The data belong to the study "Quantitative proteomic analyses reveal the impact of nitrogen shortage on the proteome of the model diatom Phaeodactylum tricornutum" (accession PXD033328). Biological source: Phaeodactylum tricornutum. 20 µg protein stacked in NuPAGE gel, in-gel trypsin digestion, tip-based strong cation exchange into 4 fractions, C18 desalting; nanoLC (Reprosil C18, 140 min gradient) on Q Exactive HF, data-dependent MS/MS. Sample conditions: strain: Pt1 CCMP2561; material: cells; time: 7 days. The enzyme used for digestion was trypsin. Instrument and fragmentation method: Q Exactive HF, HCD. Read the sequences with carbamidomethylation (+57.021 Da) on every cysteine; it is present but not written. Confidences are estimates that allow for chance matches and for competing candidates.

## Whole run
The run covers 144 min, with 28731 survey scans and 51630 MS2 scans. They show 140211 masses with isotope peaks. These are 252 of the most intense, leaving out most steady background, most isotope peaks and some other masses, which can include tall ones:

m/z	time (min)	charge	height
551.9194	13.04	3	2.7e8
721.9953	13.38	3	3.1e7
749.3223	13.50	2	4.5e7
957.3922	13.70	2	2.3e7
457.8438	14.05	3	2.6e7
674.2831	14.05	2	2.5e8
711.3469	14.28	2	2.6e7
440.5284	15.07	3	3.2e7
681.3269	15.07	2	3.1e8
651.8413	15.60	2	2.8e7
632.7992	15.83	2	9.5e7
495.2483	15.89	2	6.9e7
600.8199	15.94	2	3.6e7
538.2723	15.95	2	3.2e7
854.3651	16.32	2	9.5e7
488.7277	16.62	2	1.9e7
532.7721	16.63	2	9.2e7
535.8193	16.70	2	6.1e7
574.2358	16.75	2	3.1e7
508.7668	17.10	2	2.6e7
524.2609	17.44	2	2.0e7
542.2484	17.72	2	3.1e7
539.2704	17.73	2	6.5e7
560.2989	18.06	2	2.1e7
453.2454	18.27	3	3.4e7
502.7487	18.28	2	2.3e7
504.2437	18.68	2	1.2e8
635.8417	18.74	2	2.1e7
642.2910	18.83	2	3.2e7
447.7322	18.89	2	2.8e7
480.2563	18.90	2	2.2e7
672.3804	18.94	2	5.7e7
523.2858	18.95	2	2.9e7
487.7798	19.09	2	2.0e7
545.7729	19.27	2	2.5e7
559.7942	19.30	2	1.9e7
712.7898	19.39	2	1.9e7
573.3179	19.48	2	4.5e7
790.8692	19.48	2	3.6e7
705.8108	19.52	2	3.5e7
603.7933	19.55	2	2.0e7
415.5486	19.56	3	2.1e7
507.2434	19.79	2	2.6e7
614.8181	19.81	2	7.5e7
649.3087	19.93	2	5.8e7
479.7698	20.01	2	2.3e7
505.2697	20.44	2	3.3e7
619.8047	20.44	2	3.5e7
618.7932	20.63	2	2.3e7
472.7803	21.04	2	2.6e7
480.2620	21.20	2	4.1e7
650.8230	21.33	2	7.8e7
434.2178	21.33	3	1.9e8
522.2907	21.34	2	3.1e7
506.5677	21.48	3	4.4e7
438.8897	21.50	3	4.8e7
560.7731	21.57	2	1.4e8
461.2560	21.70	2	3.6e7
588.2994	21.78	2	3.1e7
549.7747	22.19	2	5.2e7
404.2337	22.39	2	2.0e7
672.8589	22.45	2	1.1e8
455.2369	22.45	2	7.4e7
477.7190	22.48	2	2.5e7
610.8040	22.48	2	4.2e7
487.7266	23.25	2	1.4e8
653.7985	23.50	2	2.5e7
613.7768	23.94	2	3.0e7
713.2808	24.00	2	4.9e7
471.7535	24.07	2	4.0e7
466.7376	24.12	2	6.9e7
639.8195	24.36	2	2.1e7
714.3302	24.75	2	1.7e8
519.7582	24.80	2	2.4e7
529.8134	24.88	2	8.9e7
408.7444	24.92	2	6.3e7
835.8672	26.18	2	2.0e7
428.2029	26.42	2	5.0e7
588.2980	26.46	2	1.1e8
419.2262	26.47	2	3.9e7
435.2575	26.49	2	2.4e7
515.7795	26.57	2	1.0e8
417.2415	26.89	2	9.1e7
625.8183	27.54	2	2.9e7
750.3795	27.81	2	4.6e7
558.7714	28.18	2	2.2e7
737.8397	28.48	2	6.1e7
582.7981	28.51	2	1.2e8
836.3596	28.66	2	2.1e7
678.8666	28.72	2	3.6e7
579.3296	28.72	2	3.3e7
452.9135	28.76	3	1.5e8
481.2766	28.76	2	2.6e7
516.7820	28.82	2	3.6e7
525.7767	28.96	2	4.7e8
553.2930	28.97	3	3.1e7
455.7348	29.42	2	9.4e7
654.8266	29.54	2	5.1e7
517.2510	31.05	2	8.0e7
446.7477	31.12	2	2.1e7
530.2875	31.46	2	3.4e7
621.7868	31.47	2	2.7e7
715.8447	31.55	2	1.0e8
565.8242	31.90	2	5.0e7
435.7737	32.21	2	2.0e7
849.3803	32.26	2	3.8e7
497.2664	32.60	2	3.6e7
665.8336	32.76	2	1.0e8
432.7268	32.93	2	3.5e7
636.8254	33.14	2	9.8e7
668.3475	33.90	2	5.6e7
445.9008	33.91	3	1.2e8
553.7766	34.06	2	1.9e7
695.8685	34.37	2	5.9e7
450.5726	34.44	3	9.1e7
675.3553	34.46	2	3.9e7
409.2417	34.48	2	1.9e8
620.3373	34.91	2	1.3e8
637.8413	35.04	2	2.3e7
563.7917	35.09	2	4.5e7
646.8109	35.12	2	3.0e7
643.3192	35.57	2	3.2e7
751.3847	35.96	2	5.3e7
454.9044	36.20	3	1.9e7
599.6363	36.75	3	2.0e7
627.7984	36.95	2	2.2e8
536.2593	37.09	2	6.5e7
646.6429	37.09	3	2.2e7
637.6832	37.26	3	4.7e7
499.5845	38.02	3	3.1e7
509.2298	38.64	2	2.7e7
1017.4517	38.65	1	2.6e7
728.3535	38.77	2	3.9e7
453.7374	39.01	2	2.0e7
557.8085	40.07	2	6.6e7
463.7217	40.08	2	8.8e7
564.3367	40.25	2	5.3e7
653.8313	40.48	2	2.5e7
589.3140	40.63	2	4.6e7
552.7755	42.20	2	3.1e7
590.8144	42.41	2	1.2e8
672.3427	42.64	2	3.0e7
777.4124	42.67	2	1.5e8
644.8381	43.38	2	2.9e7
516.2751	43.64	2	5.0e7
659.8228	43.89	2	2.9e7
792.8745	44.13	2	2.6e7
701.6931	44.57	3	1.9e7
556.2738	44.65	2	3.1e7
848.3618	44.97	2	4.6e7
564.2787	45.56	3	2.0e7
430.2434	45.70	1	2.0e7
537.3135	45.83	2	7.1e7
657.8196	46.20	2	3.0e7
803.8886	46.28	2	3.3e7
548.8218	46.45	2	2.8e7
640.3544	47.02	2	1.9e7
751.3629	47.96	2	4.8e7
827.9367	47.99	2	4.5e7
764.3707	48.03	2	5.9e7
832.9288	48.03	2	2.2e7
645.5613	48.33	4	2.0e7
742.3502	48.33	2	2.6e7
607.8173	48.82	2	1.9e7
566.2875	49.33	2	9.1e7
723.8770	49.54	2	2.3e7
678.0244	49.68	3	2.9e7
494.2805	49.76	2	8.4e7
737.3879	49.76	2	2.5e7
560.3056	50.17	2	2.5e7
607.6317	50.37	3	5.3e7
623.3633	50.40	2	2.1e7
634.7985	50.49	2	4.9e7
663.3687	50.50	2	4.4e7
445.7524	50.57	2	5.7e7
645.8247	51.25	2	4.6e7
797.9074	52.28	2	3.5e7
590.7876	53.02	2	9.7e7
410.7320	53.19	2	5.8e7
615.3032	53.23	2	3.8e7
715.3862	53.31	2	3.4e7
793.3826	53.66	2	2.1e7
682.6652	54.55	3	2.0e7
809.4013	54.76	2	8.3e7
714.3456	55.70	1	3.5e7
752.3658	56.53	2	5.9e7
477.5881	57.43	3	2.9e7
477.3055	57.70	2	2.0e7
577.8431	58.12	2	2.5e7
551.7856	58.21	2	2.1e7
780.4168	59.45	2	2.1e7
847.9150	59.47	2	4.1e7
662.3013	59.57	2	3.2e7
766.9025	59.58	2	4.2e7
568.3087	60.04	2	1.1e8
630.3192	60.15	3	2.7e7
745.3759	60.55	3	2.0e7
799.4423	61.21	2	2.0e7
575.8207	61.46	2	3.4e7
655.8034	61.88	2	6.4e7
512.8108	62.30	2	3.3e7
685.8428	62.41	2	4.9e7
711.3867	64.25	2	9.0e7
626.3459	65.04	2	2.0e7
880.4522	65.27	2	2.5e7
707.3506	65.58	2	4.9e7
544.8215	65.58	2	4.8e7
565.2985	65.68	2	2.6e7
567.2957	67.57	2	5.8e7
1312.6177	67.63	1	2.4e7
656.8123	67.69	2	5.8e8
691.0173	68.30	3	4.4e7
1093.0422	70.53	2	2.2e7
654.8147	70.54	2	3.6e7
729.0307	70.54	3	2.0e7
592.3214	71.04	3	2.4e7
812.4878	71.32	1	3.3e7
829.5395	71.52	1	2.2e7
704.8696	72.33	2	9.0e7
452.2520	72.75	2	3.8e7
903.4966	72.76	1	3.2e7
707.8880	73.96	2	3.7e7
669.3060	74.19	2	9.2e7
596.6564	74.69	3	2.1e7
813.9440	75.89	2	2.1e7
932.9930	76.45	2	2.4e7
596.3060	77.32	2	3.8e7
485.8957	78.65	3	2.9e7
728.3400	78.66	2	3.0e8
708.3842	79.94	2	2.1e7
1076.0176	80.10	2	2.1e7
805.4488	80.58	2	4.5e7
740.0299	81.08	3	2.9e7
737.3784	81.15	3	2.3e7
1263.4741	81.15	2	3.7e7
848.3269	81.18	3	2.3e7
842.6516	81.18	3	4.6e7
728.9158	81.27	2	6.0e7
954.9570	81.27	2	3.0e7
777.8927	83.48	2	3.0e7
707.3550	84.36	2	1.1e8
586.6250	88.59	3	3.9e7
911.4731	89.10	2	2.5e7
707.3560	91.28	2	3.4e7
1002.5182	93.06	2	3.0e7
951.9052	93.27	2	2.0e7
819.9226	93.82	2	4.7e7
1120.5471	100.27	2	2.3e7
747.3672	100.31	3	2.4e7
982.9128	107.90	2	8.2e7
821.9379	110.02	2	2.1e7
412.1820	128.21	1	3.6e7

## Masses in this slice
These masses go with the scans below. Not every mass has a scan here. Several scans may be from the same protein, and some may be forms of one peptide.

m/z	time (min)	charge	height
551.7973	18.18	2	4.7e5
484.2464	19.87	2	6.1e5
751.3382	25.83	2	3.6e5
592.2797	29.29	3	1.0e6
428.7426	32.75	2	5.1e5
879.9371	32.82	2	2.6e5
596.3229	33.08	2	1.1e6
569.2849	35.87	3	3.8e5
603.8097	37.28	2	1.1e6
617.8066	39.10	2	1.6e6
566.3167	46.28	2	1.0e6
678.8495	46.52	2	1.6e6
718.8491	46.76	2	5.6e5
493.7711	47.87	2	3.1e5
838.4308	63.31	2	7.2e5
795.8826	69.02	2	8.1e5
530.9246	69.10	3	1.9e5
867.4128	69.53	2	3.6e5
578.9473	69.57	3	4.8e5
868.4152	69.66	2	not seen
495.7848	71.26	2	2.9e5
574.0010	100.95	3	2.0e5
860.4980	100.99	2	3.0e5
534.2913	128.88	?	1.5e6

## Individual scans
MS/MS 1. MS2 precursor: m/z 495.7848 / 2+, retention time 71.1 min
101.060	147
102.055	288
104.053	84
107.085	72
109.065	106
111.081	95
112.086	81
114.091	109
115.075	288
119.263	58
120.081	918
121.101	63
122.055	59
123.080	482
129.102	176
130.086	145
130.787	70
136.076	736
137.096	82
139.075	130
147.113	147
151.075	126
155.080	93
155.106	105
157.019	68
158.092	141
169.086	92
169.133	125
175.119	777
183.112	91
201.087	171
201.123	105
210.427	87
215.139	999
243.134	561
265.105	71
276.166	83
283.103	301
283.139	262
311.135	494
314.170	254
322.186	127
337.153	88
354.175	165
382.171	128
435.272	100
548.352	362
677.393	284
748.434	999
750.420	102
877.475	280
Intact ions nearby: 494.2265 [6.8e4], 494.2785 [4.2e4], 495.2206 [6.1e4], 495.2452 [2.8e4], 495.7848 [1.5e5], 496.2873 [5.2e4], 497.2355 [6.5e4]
Explained peaks:
imm(E) 102.055
imm(R-NH3) 112.086
imm(F) 120.081
y1-NH3 158.092
y1 175.119
int(EA) 201.087
a2 215.139
b2 243.134
b3 314.170
y2 322.186
y3 435.272
y4 548.352
y5 677.393
y6 748.434
y7 877.475
Proposed sequence: LEAELLFR (confidence 99%)

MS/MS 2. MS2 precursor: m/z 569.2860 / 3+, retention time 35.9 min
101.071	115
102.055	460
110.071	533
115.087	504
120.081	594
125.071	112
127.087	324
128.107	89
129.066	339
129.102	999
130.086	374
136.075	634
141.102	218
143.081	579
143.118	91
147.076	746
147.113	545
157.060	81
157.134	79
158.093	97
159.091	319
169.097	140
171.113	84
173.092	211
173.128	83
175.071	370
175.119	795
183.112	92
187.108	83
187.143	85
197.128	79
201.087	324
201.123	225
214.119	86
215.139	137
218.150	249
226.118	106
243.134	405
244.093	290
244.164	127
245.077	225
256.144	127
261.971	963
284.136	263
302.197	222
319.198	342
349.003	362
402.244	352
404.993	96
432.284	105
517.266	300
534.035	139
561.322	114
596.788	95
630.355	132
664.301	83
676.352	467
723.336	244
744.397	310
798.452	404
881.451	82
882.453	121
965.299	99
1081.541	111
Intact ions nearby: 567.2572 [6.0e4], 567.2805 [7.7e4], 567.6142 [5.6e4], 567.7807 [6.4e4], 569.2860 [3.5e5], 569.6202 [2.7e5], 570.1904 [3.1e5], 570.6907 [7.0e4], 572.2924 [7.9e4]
Explained peaks:
imm(Q) 101.071
imm(E) 102.055
imm(H) 110.071
a2 115.087
b2-H2O 125.071
b2 143.081
y1-NH3 158.093
imm(W) 159.091
y1 175.119
b3 214.119
y3 402.244
y4 517.266
y10-NH3++ 596.788
y5 630.355
y6 744.397
y7 881.451
y9 1081.541
Proposed sequence: AAAPWQAEHNIDVQR (confidence 99%)

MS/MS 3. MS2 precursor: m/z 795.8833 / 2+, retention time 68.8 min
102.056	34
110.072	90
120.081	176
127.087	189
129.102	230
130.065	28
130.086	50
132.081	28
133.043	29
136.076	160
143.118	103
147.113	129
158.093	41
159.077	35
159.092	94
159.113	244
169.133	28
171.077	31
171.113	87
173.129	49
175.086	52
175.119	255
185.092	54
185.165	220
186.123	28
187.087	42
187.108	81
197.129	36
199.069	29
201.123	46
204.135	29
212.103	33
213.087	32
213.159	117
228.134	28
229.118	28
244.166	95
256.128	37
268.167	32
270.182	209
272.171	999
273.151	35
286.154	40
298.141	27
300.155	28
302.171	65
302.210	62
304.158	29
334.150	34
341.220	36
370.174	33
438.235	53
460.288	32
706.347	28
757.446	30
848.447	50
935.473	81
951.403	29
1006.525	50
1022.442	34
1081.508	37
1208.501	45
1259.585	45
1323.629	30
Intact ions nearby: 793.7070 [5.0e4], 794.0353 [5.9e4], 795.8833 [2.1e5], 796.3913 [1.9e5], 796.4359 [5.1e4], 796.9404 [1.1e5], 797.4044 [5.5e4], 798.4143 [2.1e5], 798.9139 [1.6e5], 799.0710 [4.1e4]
Explained peaks:
imm(E) 102.056
imm(F) 120.081
imm(C(cam)) 133.043
int(GI-CO) 143.118
y1-NH3 158.093
int(GI) 171.113
y1 175.119
int(DP-CO) 185.092
a2 185.165
int(DP) 213.087
b2 213.159
b3 270.182
y2 272.171
int(IAD) 300.155
int(VGIA) 341.220
y3-NH3 370.174
y8 951.403
y9 1022.442
y11 1208.501
Proposed sequence: IVGIADAFGCAEDPR (confidence 99%)

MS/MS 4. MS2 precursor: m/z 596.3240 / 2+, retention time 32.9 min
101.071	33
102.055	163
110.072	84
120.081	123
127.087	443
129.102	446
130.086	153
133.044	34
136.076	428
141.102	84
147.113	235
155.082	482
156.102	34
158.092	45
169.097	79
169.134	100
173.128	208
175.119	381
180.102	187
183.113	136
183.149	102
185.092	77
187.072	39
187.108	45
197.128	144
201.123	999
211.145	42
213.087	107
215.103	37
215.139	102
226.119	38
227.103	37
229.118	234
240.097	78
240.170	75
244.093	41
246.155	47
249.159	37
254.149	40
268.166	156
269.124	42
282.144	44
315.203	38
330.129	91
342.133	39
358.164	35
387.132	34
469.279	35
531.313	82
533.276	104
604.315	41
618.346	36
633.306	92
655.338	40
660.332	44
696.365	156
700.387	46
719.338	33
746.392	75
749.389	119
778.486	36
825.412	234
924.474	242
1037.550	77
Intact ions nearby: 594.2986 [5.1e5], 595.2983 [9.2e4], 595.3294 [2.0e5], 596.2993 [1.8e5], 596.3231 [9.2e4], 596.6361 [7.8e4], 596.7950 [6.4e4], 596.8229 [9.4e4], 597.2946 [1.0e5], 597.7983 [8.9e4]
Explained peaks:
imm(E) 102.055
a2 127.087
imm(Y) 136.076
b2 155.082
y1-NH3 158.092
y1 175.119
a3 240.170
b3 268.166
y6 696.365
y7 825.412
y8 924.474
y9 1037.550
Proposed sequence: GPIVESTYAVR (confidence 99%)

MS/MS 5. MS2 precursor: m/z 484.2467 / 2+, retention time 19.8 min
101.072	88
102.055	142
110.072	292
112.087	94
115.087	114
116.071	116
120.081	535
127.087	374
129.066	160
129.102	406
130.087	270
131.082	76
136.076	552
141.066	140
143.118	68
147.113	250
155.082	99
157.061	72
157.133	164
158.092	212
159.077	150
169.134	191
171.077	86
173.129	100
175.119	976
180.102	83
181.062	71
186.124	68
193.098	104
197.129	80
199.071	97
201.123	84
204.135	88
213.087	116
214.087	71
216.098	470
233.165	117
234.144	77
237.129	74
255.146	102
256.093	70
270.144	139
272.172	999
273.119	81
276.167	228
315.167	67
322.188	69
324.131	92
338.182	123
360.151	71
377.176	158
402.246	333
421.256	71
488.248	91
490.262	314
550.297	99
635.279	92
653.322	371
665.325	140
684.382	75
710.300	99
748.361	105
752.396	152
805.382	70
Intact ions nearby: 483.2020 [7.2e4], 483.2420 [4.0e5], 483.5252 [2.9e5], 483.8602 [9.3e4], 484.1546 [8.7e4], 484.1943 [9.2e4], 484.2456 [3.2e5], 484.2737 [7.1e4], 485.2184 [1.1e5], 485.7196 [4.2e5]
Explained peaks:
imm(R-NH3) 112.087
imm(Y) 136.076
y1-NH3 158.092
y1 175.119
b2-NH3 199.071
b2 216.098
y2-NH3 273.119
b3 315.167
y3-NH3 360.151
y3 377.176
y4 490.262
y5 653.322
y6 752.396
Proposed sequence: TNVYLSDR (confidence 99%)

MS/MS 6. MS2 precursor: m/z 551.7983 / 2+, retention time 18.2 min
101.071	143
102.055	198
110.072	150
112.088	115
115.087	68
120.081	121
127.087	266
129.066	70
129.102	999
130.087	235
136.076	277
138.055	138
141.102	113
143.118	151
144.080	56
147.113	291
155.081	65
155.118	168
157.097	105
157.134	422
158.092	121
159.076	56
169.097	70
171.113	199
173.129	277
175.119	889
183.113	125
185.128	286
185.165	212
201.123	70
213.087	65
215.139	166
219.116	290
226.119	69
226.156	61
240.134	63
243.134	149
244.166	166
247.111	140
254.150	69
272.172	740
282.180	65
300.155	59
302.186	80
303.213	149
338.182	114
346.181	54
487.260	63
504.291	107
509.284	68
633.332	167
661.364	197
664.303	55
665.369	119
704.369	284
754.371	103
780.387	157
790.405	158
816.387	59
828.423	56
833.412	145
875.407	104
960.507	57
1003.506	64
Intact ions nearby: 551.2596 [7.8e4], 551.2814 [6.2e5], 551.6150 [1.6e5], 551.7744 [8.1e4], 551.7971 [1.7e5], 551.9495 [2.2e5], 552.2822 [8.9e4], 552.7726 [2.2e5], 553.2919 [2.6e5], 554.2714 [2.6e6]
Explained peaks:
imm(E) 102.055
imm(R-NH3) 112.088
a2 129.102
b2 157.097
y1-NH3 158.092
y1 175.119
int(GLE) 300.155
y4-NH3 487.260
y4 504.291
y5 633.332
y6 704.369
y7-NH3 816.387
y7 833.412
Proposed sequence: VGLEAESK[Carbamyl]AR (confidence 85%); else other (confidence 15%)

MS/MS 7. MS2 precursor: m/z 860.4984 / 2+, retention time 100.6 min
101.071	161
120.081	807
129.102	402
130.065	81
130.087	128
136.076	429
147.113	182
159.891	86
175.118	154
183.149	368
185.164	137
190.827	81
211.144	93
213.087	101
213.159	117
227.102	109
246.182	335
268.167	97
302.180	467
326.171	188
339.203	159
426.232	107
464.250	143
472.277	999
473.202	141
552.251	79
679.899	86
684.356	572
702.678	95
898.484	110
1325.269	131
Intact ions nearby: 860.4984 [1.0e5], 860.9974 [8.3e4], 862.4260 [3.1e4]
Explained peaks:
imm(Q) 101.071
y1-H2O 129.102
y1-NH3 130.087
y1 147.113
a2 185.164
b2 213.159
y2 246.182
int(IPD) 326.171
int(PLQ) 339.203
int(SPLQ) 426.232
y4 472.277
y6 684.356
y8 898.484
Proposed sequence: IVSPLQALTIPDPEVK (confidence 90%)

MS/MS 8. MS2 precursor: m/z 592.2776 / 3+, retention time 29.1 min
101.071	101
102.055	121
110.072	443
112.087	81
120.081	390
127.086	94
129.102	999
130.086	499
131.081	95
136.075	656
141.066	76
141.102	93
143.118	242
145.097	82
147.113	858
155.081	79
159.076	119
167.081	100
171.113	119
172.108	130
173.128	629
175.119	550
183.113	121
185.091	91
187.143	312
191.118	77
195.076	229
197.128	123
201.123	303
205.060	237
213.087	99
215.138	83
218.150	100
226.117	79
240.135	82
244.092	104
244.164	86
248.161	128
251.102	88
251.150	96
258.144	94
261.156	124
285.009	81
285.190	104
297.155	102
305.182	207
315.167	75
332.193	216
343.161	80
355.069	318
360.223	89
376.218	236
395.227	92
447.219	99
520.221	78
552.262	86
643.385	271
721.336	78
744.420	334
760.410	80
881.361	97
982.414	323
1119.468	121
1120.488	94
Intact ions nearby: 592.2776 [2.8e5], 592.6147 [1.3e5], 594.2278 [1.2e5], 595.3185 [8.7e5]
Explained peaks:
imm(E) 102.055
imm(H) 110.072
y1-H2O 129.102
y1-NH3 130.086
y1 147.113
a2 173.128
b2-H2O 183.113
b2 201.123
int(ADG) 244.092
a3 244.164
y2 248.161
y3 305.182
int(ADGV) 343.161
y4 376.218
y7 721.336
y8 881.361
y9 982.414
y10 1119.468
Proposed sequence: LSADGVLHTCDTEAGTK (confidence 90%)

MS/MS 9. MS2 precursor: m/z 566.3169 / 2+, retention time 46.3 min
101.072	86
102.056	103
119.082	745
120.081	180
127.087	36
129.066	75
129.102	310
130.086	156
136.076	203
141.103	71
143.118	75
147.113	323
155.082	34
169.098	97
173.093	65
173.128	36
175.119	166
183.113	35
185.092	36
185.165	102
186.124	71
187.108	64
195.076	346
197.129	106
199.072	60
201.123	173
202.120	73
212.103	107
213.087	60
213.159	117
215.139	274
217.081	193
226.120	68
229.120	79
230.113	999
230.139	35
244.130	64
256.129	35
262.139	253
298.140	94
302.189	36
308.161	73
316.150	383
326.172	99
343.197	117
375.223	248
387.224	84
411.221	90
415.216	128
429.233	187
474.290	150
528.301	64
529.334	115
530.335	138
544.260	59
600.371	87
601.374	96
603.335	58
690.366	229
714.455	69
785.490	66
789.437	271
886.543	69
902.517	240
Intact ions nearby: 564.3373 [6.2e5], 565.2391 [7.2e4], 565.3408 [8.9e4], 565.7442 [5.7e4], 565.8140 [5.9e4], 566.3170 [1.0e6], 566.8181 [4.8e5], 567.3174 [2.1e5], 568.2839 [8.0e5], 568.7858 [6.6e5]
Explained peaks:
imm(Q) 101.072
imm(E) 102.056
y1-H2O 129.102
y1-NH3 130.086
y1 147.113
a2 202.120
b2-H2O 212.103
b2-NH3 213.087
b2 230.113
y2-H2O 244.130
y2 262.139
int(VSE-H2O) 298.140
int(VSE) 316.150
b3-NH3 326.172
b3 343.197
y3 375.223
int(VSEV) 415.216
int(IVSE) 429.233
y4 474.290
y5 603.335
y6 690.366
y7 789.437
y8 902.517
Proposed sequence: TQIVSEVLDK (confidence 99%)

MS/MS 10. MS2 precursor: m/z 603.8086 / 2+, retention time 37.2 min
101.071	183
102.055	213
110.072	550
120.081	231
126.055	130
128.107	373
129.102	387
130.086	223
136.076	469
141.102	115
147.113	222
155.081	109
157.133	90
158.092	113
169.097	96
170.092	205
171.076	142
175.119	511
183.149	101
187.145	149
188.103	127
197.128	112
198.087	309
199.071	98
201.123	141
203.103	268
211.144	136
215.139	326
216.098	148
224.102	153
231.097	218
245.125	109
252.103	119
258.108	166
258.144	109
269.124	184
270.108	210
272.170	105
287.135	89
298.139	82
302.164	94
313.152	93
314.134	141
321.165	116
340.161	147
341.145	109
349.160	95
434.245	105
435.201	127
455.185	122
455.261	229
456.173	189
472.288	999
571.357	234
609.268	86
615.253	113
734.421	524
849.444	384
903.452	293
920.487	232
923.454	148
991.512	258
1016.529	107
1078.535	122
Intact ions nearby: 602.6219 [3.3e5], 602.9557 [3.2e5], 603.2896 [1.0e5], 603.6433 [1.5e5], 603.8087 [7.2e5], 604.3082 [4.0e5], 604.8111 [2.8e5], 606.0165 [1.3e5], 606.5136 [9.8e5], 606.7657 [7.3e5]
Explained peaks:
a1 101.071
imm(Y) 136.076
y1-NH3 158.092
y1 175.119
int(PL-CO) 183.149
a2 188.103
int(VP) 197.128
b2-H2O 198.087
b2-NH3 199.071
int(LS) 201.123
int(PL) 211.144
b2 216.098
y2-NH3 245.125
int(AAD) 258.108
b3-H2O 269.124
b3-NH3 270.108
b3 287.135
b4-H2O 340.161
b4-NH3 341.145
b5-H2O 455.185
y4-NH3 455.261
b5-NH3 456.173
y4 472.288
y5 571.357
y6 734.421
y7 849.444
y8-NH3 903.452
y8 920.487
y9 991.512
Proposed sequence: QSAADYVPLSR (confidence 99%)

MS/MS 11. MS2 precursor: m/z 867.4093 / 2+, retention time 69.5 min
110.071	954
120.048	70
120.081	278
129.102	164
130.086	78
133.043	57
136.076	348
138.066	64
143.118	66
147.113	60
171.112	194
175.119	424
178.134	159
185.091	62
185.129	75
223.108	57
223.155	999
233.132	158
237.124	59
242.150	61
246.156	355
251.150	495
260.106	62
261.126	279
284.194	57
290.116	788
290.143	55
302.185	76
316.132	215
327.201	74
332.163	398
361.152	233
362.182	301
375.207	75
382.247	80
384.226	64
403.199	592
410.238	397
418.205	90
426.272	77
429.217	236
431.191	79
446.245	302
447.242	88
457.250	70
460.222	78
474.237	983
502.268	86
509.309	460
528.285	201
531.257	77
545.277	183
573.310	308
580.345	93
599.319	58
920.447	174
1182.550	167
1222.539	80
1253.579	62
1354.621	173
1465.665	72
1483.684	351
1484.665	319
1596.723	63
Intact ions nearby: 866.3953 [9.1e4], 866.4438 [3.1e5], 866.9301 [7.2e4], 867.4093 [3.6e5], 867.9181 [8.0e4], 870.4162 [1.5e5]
Explained peaks:
imm(H) 110.071
imm(F) 120.081
y1 175.119
a2 223.155
int(AVA) 242.150
b2 251.150
y2 290.143
b3-H2O 362.182
y8 920.447
y10 1182.550
y11 1253.579
y12 1354.621
y13-H2O 1465.665
y13 1483.684
Proposed sequence: HIETAFDNAVAQFDR (confidence 90%)

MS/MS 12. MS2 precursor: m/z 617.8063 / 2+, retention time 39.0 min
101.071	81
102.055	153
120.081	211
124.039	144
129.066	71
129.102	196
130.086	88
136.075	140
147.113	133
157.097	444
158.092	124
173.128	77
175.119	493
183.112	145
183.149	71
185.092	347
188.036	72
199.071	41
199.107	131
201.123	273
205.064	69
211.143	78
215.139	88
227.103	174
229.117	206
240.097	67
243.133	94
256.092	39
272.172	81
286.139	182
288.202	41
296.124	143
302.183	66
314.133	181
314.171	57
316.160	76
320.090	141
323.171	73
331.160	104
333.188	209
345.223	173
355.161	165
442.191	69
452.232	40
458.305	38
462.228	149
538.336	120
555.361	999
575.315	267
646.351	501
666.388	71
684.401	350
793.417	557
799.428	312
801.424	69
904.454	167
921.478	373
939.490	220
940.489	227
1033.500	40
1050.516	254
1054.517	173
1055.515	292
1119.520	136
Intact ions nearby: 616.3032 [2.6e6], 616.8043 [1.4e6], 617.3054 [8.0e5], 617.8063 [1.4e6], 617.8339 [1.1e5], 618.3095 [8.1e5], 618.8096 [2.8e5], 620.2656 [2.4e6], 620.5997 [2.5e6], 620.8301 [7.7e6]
Explained peaks:
imm(Q) 101.071
imm(E) 102.055
imm(F) 120.081
a2 157.097
y1-NH3 158.092
y1 175.119
b2 185.092
int(PE-CO) 199.107
int(LE-CO) 215.139
int(PE) 227.103
int(LE) 243.133
a3 286.139
b3-H2O 296.124
b3 314.133
int(ALE) 314.171
y3-NH3 316.160
y3 333.188
int(PEQ) 355.161
b4 442.191
y8-H2O++ 452.232
y4 462.228
y5 575.315
y6 646.351
y7 793.417
y8-NH3 904.454
y8 921.478
y9-NH3 1033.500
y9 1050.516
Proposed sequence: SPEQFALESAR (confidence 99%)
Probable co-eluting peptide: IDGM[Oxidation]DEPLGLR/2 at m/z 616.30, with b2 229.117, y2 288.202, y3 345.223, y4 458.305, y5 555.361, y6 684.401, y7 799.428

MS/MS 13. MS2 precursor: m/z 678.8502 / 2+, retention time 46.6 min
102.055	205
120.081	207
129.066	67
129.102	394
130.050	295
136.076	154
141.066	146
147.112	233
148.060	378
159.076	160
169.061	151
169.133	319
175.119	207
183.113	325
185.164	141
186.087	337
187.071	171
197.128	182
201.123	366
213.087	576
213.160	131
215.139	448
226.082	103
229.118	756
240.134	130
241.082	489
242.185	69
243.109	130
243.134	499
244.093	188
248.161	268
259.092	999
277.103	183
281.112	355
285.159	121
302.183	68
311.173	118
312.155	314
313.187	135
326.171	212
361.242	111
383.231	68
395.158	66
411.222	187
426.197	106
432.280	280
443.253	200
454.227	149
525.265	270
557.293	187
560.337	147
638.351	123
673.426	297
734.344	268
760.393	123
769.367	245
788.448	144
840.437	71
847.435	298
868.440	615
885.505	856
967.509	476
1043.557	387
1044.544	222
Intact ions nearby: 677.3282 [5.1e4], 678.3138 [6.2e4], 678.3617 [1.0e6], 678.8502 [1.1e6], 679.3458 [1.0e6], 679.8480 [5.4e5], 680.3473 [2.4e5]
Explained peaks:
imm(E) 102.055
y1-H2O 130.050
y1 148.060
b2 242.185
y2-H2O 259.092
y2 277.103
int(PDV) 312.155
int(PDVV) 411.222
b5 557.293
b7 769.367
b8 868.440
b9 967.509
Proposed sequence: LKEDAPDVVLEE (confidence 99%)
Probable co-eluting peptide: LDAGNPDIQALTK/2 at m/z 678.36, with y1 147.112, b2 229.118, y2 248.161, y3 361.242, y4 432.280, y5 560.337, y6 673.426, y7 788.448, y8 885.505

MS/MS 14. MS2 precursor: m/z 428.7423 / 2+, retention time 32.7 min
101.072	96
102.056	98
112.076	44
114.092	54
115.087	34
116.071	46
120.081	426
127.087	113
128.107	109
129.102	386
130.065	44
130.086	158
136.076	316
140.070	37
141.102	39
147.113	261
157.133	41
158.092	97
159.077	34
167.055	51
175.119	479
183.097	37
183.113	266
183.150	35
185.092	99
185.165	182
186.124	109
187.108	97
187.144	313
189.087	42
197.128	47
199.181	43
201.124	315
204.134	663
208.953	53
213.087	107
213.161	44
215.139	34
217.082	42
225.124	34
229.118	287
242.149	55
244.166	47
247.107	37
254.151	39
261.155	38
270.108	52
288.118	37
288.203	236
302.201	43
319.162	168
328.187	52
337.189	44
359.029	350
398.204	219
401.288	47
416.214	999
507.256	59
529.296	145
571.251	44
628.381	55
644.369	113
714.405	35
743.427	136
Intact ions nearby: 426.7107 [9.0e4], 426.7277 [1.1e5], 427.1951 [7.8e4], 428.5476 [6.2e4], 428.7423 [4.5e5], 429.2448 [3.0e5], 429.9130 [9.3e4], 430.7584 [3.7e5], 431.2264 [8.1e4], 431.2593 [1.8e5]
Explained peaks:
y1-H2O 129.102
y1-NH3 130.086
y1 147.113
y2-H2O 186.124
y2-NH3 187.108
a2 201.124
y2 204.134
b2 229.118
int(PDG) 270.108
y3 319.162
b3 328.187
y4-H2O 398.204
y4 416.214
y5 529.296
Proposed sequence: LDVIPDGK (confidence 99%)

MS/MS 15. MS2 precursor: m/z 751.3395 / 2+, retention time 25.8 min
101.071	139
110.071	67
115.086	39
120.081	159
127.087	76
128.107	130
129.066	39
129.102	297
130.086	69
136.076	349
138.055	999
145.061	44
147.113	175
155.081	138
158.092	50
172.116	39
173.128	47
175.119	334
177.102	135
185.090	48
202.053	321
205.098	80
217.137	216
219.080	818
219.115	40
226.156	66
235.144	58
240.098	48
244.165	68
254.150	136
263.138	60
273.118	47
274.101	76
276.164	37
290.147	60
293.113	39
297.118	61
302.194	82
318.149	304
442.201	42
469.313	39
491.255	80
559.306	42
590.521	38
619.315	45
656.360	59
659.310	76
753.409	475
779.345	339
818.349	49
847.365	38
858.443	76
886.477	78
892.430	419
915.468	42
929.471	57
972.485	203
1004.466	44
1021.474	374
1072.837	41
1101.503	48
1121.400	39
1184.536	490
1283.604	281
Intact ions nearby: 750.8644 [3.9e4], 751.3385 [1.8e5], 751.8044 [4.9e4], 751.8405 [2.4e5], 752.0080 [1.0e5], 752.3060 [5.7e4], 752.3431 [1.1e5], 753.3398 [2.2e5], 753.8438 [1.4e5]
Explained peaks:
imm(Q) 101.071
imm(Y) 136.076
b2-CH4SO 155.081
y1-NH3 158.092
y1 175.119
b2 219.080
int(VY-CO) 235.144
b3-CH4SO 254.150
int(VY) 263.138
y2 276.164
int(YE) 293.113
b3 318.149
y4 491.255
y5 619.315
y6 779.345
y7 892.430
y8 1021.474
y9 1184.536
y10 1283.604
Proposed sequence: AM[Oxidation]VYELCQSQTR (confidence 99%)

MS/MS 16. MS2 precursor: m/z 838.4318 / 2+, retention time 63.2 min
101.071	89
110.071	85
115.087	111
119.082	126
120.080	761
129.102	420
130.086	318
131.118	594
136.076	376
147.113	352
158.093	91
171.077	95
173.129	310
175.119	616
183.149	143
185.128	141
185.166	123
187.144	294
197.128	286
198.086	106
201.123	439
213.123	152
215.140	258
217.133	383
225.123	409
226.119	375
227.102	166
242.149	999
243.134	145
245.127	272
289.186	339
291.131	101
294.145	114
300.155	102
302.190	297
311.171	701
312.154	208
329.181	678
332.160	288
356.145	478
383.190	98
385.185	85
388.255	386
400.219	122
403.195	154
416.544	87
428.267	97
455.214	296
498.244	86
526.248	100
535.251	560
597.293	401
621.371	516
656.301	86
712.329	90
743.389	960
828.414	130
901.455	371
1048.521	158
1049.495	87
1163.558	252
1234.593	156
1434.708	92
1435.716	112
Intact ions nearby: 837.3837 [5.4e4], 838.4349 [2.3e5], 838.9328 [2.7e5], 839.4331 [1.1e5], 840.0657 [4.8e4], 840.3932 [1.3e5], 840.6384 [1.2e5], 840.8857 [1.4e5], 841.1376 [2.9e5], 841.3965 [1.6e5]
Explained peaks:
imm(Q) 101.071
imm(F) 120.080
y1-H2O 129.102
y1-NH3 130.086
y1 147.113
int(LA) 185.128
y2-NH3 201.123
b2-NH3 225.123
int(PE) 227.102
b2 242.149
y3 289.186
int(LAD) 300.155
b3-H2O 311.171
b3-NH3 312.154
b3 329.181
int(PEE) 356.145
y4 388.255
int(QSLA) 400.219
int(FGTP) 403.195
int(PEEV) 455.214
int(PEEVA) 526.248
y7 743.389
y9 901.455
y10 1048.521
y11 1163.558
y12 1234.593
y14 1434.708
y14 isotope 1435.716
Proposed sequence: IQSLADFGTPEEVAAK (confidence 99%)

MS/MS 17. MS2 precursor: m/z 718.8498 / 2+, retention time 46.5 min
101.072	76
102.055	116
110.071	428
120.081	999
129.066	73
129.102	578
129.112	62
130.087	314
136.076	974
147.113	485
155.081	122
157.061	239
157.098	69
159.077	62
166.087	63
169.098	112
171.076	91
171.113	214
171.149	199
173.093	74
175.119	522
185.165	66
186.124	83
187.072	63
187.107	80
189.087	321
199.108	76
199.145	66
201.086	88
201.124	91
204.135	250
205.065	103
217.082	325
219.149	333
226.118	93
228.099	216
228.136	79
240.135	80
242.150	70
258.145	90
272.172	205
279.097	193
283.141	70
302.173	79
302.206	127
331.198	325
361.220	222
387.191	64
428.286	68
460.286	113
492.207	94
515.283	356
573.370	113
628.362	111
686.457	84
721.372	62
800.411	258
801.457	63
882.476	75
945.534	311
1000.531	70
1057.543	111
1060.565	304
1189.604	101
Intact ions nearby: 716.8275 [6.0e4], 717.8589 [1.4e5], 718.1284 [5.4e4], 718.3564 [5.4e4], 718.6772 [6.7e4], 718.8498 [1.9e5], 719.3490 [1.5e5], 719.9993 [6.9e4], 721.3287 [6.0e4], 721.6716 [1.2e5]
Explained peaks:
imm(E) 102.055
y1-H2O 129.102
y1-NH3 130.087
imm(Y) 136.076
y1 147.113
a2 189.087
b2 217.082
int(GSL-H2O) 240.135
int(GSL) 258.145
y3 331.198
y5 515.283
y6 628.362
y8 800.411
y10 1000.531
y11 1057.543
Proposed sequence: SEYGSLGDLPSPSK (confidence 99%)

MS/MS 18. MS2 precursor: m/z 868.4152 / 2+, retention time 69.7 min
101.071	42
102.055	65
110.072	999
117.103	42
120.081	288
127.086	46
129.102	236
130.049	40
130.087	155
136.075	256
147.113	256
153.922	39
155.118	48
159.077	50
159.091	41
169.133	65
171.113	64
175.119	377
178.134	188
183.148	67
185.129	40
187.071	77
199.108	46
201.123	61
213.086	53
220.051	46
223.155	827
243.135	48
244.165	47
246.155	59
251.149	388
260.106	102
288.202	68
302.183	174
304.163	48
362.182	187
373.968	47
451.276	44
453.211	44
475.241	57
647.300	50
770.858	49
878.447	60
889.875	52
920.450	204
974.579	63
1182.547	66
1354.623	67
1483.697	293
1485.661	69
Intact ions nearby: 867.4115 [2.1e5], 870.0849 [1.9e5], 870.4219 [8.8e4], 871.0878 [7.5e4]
Explained peaks:
imm(Q) 101.071
imm(E) 102.055
imm(H) 110.072
imm(F) 120.081
int(AV) 171.113
y1 175.119
a2 223.155
int(IE) 243.135
b2 251.149
b3-H2O 362.182
y8 920.450
y10 1182.547
y12 1354.623
y13 1483.697
Proposed sequence: HIETAFDNAVAQFDR at M+2 (confidence 80%); else other (confidence 20%)

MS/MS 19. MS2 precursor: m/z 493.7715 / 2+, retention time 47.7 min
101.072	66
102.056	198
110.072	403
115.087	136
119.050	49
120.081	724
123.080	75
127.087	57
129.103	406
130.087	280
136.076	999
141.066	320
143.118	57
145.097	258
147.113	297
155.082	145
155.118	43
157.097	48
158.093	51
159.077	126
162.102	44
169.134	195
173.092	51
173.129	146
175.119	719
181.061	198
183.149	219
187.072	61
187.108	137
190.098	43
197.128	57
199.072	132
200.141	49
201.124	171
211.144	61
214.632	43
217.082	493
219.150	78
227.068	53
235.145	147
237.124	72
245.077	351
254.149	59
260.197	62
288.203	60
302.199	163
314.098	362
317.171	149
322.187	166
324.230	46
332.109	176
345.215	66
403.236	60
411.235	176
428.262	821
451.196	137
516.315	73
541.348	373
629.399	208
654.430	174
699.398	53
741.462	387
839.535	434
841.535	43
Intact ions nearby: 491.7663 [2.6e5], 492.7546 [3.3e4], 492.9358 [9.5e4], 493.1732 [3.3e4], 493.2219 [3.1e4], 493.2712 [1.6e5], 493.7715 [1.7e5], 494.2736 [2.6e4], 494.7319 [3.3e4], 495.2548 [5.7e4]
Explained peaks:
imm(E) 102.056
y1-NH3 158.093
y1 175.119
y4++ 214.632
a2 217.082
b2-H2O 227.068
b2 245.077
int(PGV) 254.149
b3-H2O 314.098
int(IIP) 324.230
b3 332.109
y4-NH3 411.235
y4 428.262
y5 541.348
y6 654.430
y7 741.462
Proposed sequence: DESIIPGVR at M+1 (confidence 99%)

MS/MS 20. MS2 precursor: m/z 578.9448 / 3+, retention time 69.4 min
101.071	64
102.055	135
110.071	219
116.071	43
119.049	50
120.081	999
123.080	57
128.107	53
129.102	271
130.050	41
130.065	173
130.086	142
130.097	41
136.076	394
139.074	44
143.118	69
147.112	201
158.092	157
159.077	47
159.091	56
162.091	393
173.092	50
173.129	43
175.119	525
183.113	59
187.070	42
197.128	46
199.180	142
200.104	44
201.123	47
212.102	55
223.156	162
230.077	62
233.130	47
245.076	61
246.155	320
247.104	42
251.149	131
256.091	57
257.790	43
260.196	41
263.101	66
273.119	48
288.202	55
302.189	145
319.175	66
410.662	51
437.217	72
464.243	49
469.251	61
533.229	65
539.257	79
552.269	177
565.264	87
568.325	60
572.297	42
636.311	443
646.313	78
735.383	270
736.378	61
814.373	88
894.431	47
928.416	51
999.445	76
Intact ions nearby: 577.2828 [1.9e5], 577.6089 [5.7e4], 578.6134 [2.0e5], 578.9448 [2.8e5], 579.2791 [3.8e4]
Explained peaks:
imm(Q) 101.071
imm(E) 102.055
imm(H) 110.071
imm(F) 120.081
y1-NH3 158.092
int(TA) 173.092
y1 175.119
int(AQ) 200.104
a2 223.156
int(DN) 230.077
b2 251.149
int(FD) 263.101
y2-NH3 273.119
y3 437.217
b5 552.269
y4 565.264
y5 636.311
y6 735.383
b7 814.373
b8 928.416
b9 999.445
Proposed sequence: HIETAFDNAVAQFDR at M+1 (confidence 99%)

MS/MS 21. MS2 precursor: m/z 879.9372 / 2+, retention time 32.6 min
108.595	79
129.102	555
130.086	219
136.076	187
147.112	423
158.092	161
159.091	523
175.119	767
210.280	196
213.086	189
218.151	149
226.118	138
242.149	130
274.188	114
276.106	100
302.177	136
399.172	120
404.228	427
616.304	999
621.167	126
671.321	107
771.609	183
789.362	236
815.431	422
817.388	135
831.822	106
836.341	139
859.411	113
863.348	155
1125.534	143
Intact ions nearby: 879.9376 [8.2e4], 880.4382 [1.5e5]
Explained peaks:
y1-H2O 129.102
y1-NH3 130.086
y1 147.112
imm(W) 159.091
y2 218.151
y3 404.228
y5 616.304
b11-H2O 1125.534
Proposed sequence: KSEQLQADATAPDWAK (confidence 85%); else other (confidence 15%)

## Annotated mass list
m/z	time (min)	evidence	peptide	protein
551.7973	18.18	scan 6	VGLEAESK[Carbamyl]AR	Uncharacterized protein (B5Y3T0)
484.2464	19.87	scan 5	TNVYLSDR	Glutamate/phenylalanine/leucine/valine/L-tryptophan dehydrogenase C-terminal domain-containing protein (B7FWY4)
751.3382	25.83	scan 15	AM[Oxidation]VYELCQSQTR	Glutamate/phenylalanine/leucine/valine/L-tryptophan dehydrogenase C-terminal domain-containing protein (B7FWY4)
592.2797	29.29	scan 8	LSADGVLHTCDTEAGTK	Glutamate/phenylalanine/leucine/valine/L-tryptophan dehydrogenase C-terminal domain-containing protein (B7FWY4)
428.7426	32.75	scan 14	LDVIPDGK	Glutamate/phenylalanine/leucine/valine/L-tryptophan dehydrogenase C-terminal domain-containing protein (B7FWY4)
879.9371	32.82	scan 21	KSEQLQADATAPDWAK	Uncharacterized protein (B5Y3T0)
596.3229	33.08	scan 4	GPIVESTYAVR	Uncharacterized protein (B5Y3T0)
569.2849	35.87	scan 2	AAAPWQAEHNIDVQR	Glutamate/phenylalanine/leucine/valine/L-tryptophan dehydrogenase C-terminal domain-containing protein (B7FWY4)
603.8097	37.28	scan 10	QSAADYVPLSR	Glutamate/phenylalanine/leucine/valine/L-tryptophan dehydrogenase C-terminal domain-containing protein (B7FWY4)
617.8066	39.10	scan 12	SPEQFALESAR	Glutamate/phenylalanine/leucine/valine/L-tryptophan dehydrogenase C-terminal domain-containing protein (B7FWY4)
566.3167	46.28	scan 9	TQIVSEVLDK	Glutamate/phenylalanine/leucine/valine/L-tryptophan dehydrogenase C-terminal domain-containing protein (B7FWY4)
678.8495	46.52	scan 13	LKEDAPDVVLEE	Uncharacterized protein (B5Y3T0)
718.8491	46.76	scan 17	SEYGSLGDLPSPSK	Glutamate/phenylalanine/leucine/valine/L-tryptophan dehydrogenase C-terminal domain-containing protein (B7FWY4)
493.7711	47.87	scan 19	DESIIPGVR at M+1	Glutamate/phenylalanine/leucine/valine/L-tryptophan dehydrogenase C-terminal domain-containing protein (B7FWY4)
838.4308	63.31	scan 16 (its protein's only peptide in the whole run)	IQSLADFGTPEEVAAK	Uncharacterized protein (A0A8J9X4Q0) (rests on one peptide)
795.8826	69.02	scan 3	IVGIADAFGCAEDPR	Glutamate/phenylalanine/leucine/valine/L-tryptophan dehydrogenase C-terminal domain-containing protein (B7FWY4)
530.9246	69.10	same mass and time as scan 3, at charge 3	IVGIADAFGCAEDPR	Glutamate/phenylalanine/leucine/valine/L-tryptophan dehydrogenase C-terminal domain-containing protein (B7FWY4)
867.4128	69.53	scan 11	HIETAFDNAVAQFDR	Uncharacterized protein (B5Y3T0)
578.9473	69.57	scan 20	HIETAFDNAVAQFDR at M+1	Uncharacterized protein (B5Y3T0)
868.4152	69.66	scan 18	HIETAFDNAVAQFDR at M+2 (uncertain)	Uncharacterized protein (B5Y3T0), if the peptide is right
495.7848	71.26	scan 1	LEAELLFR	Glutamate/phenylalanine/leucine/valine/L-tryptophan dehydrogenase C-terminal domain-containing protein (B7FWY4)
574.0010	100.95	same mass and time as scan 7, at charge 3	IVSPLQALTIPDPEVK	Uncharacterized protein (B5Y3T0)
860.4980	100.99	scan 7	IVSPLQALTIPDPEVK	Uncharacterized protein (B5Y3T0)
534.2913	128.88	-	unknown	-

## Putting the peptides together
- Scans 1, 2, 3, 5, 8, 9, 10, 12, 14, 15, 17 and 19: 12 peptides of Glutamate/phenylalanine/leucine/valine/L-tryptophan dehydrogenase C-terminal domain-containing protein (PHATRDRAFT_45239, B7FWY4). These scans cover residues 54-91, 96-107, 188-198, 349-356, 512-519, 575-585, 767-781, 806-822, 924-933 and 940-947 of its 1097 residues.
- Scans 4, 6, 7, 11, 13, 20 and 21: 6 peptides of Uncharacterized protein (PHATR_46792, B5Y3T0). These scans cover residues 28-43, 59-68, 75-90, 106-120, 202-212 and 293-304 of its 304 residues. Scan 18 may belong here too.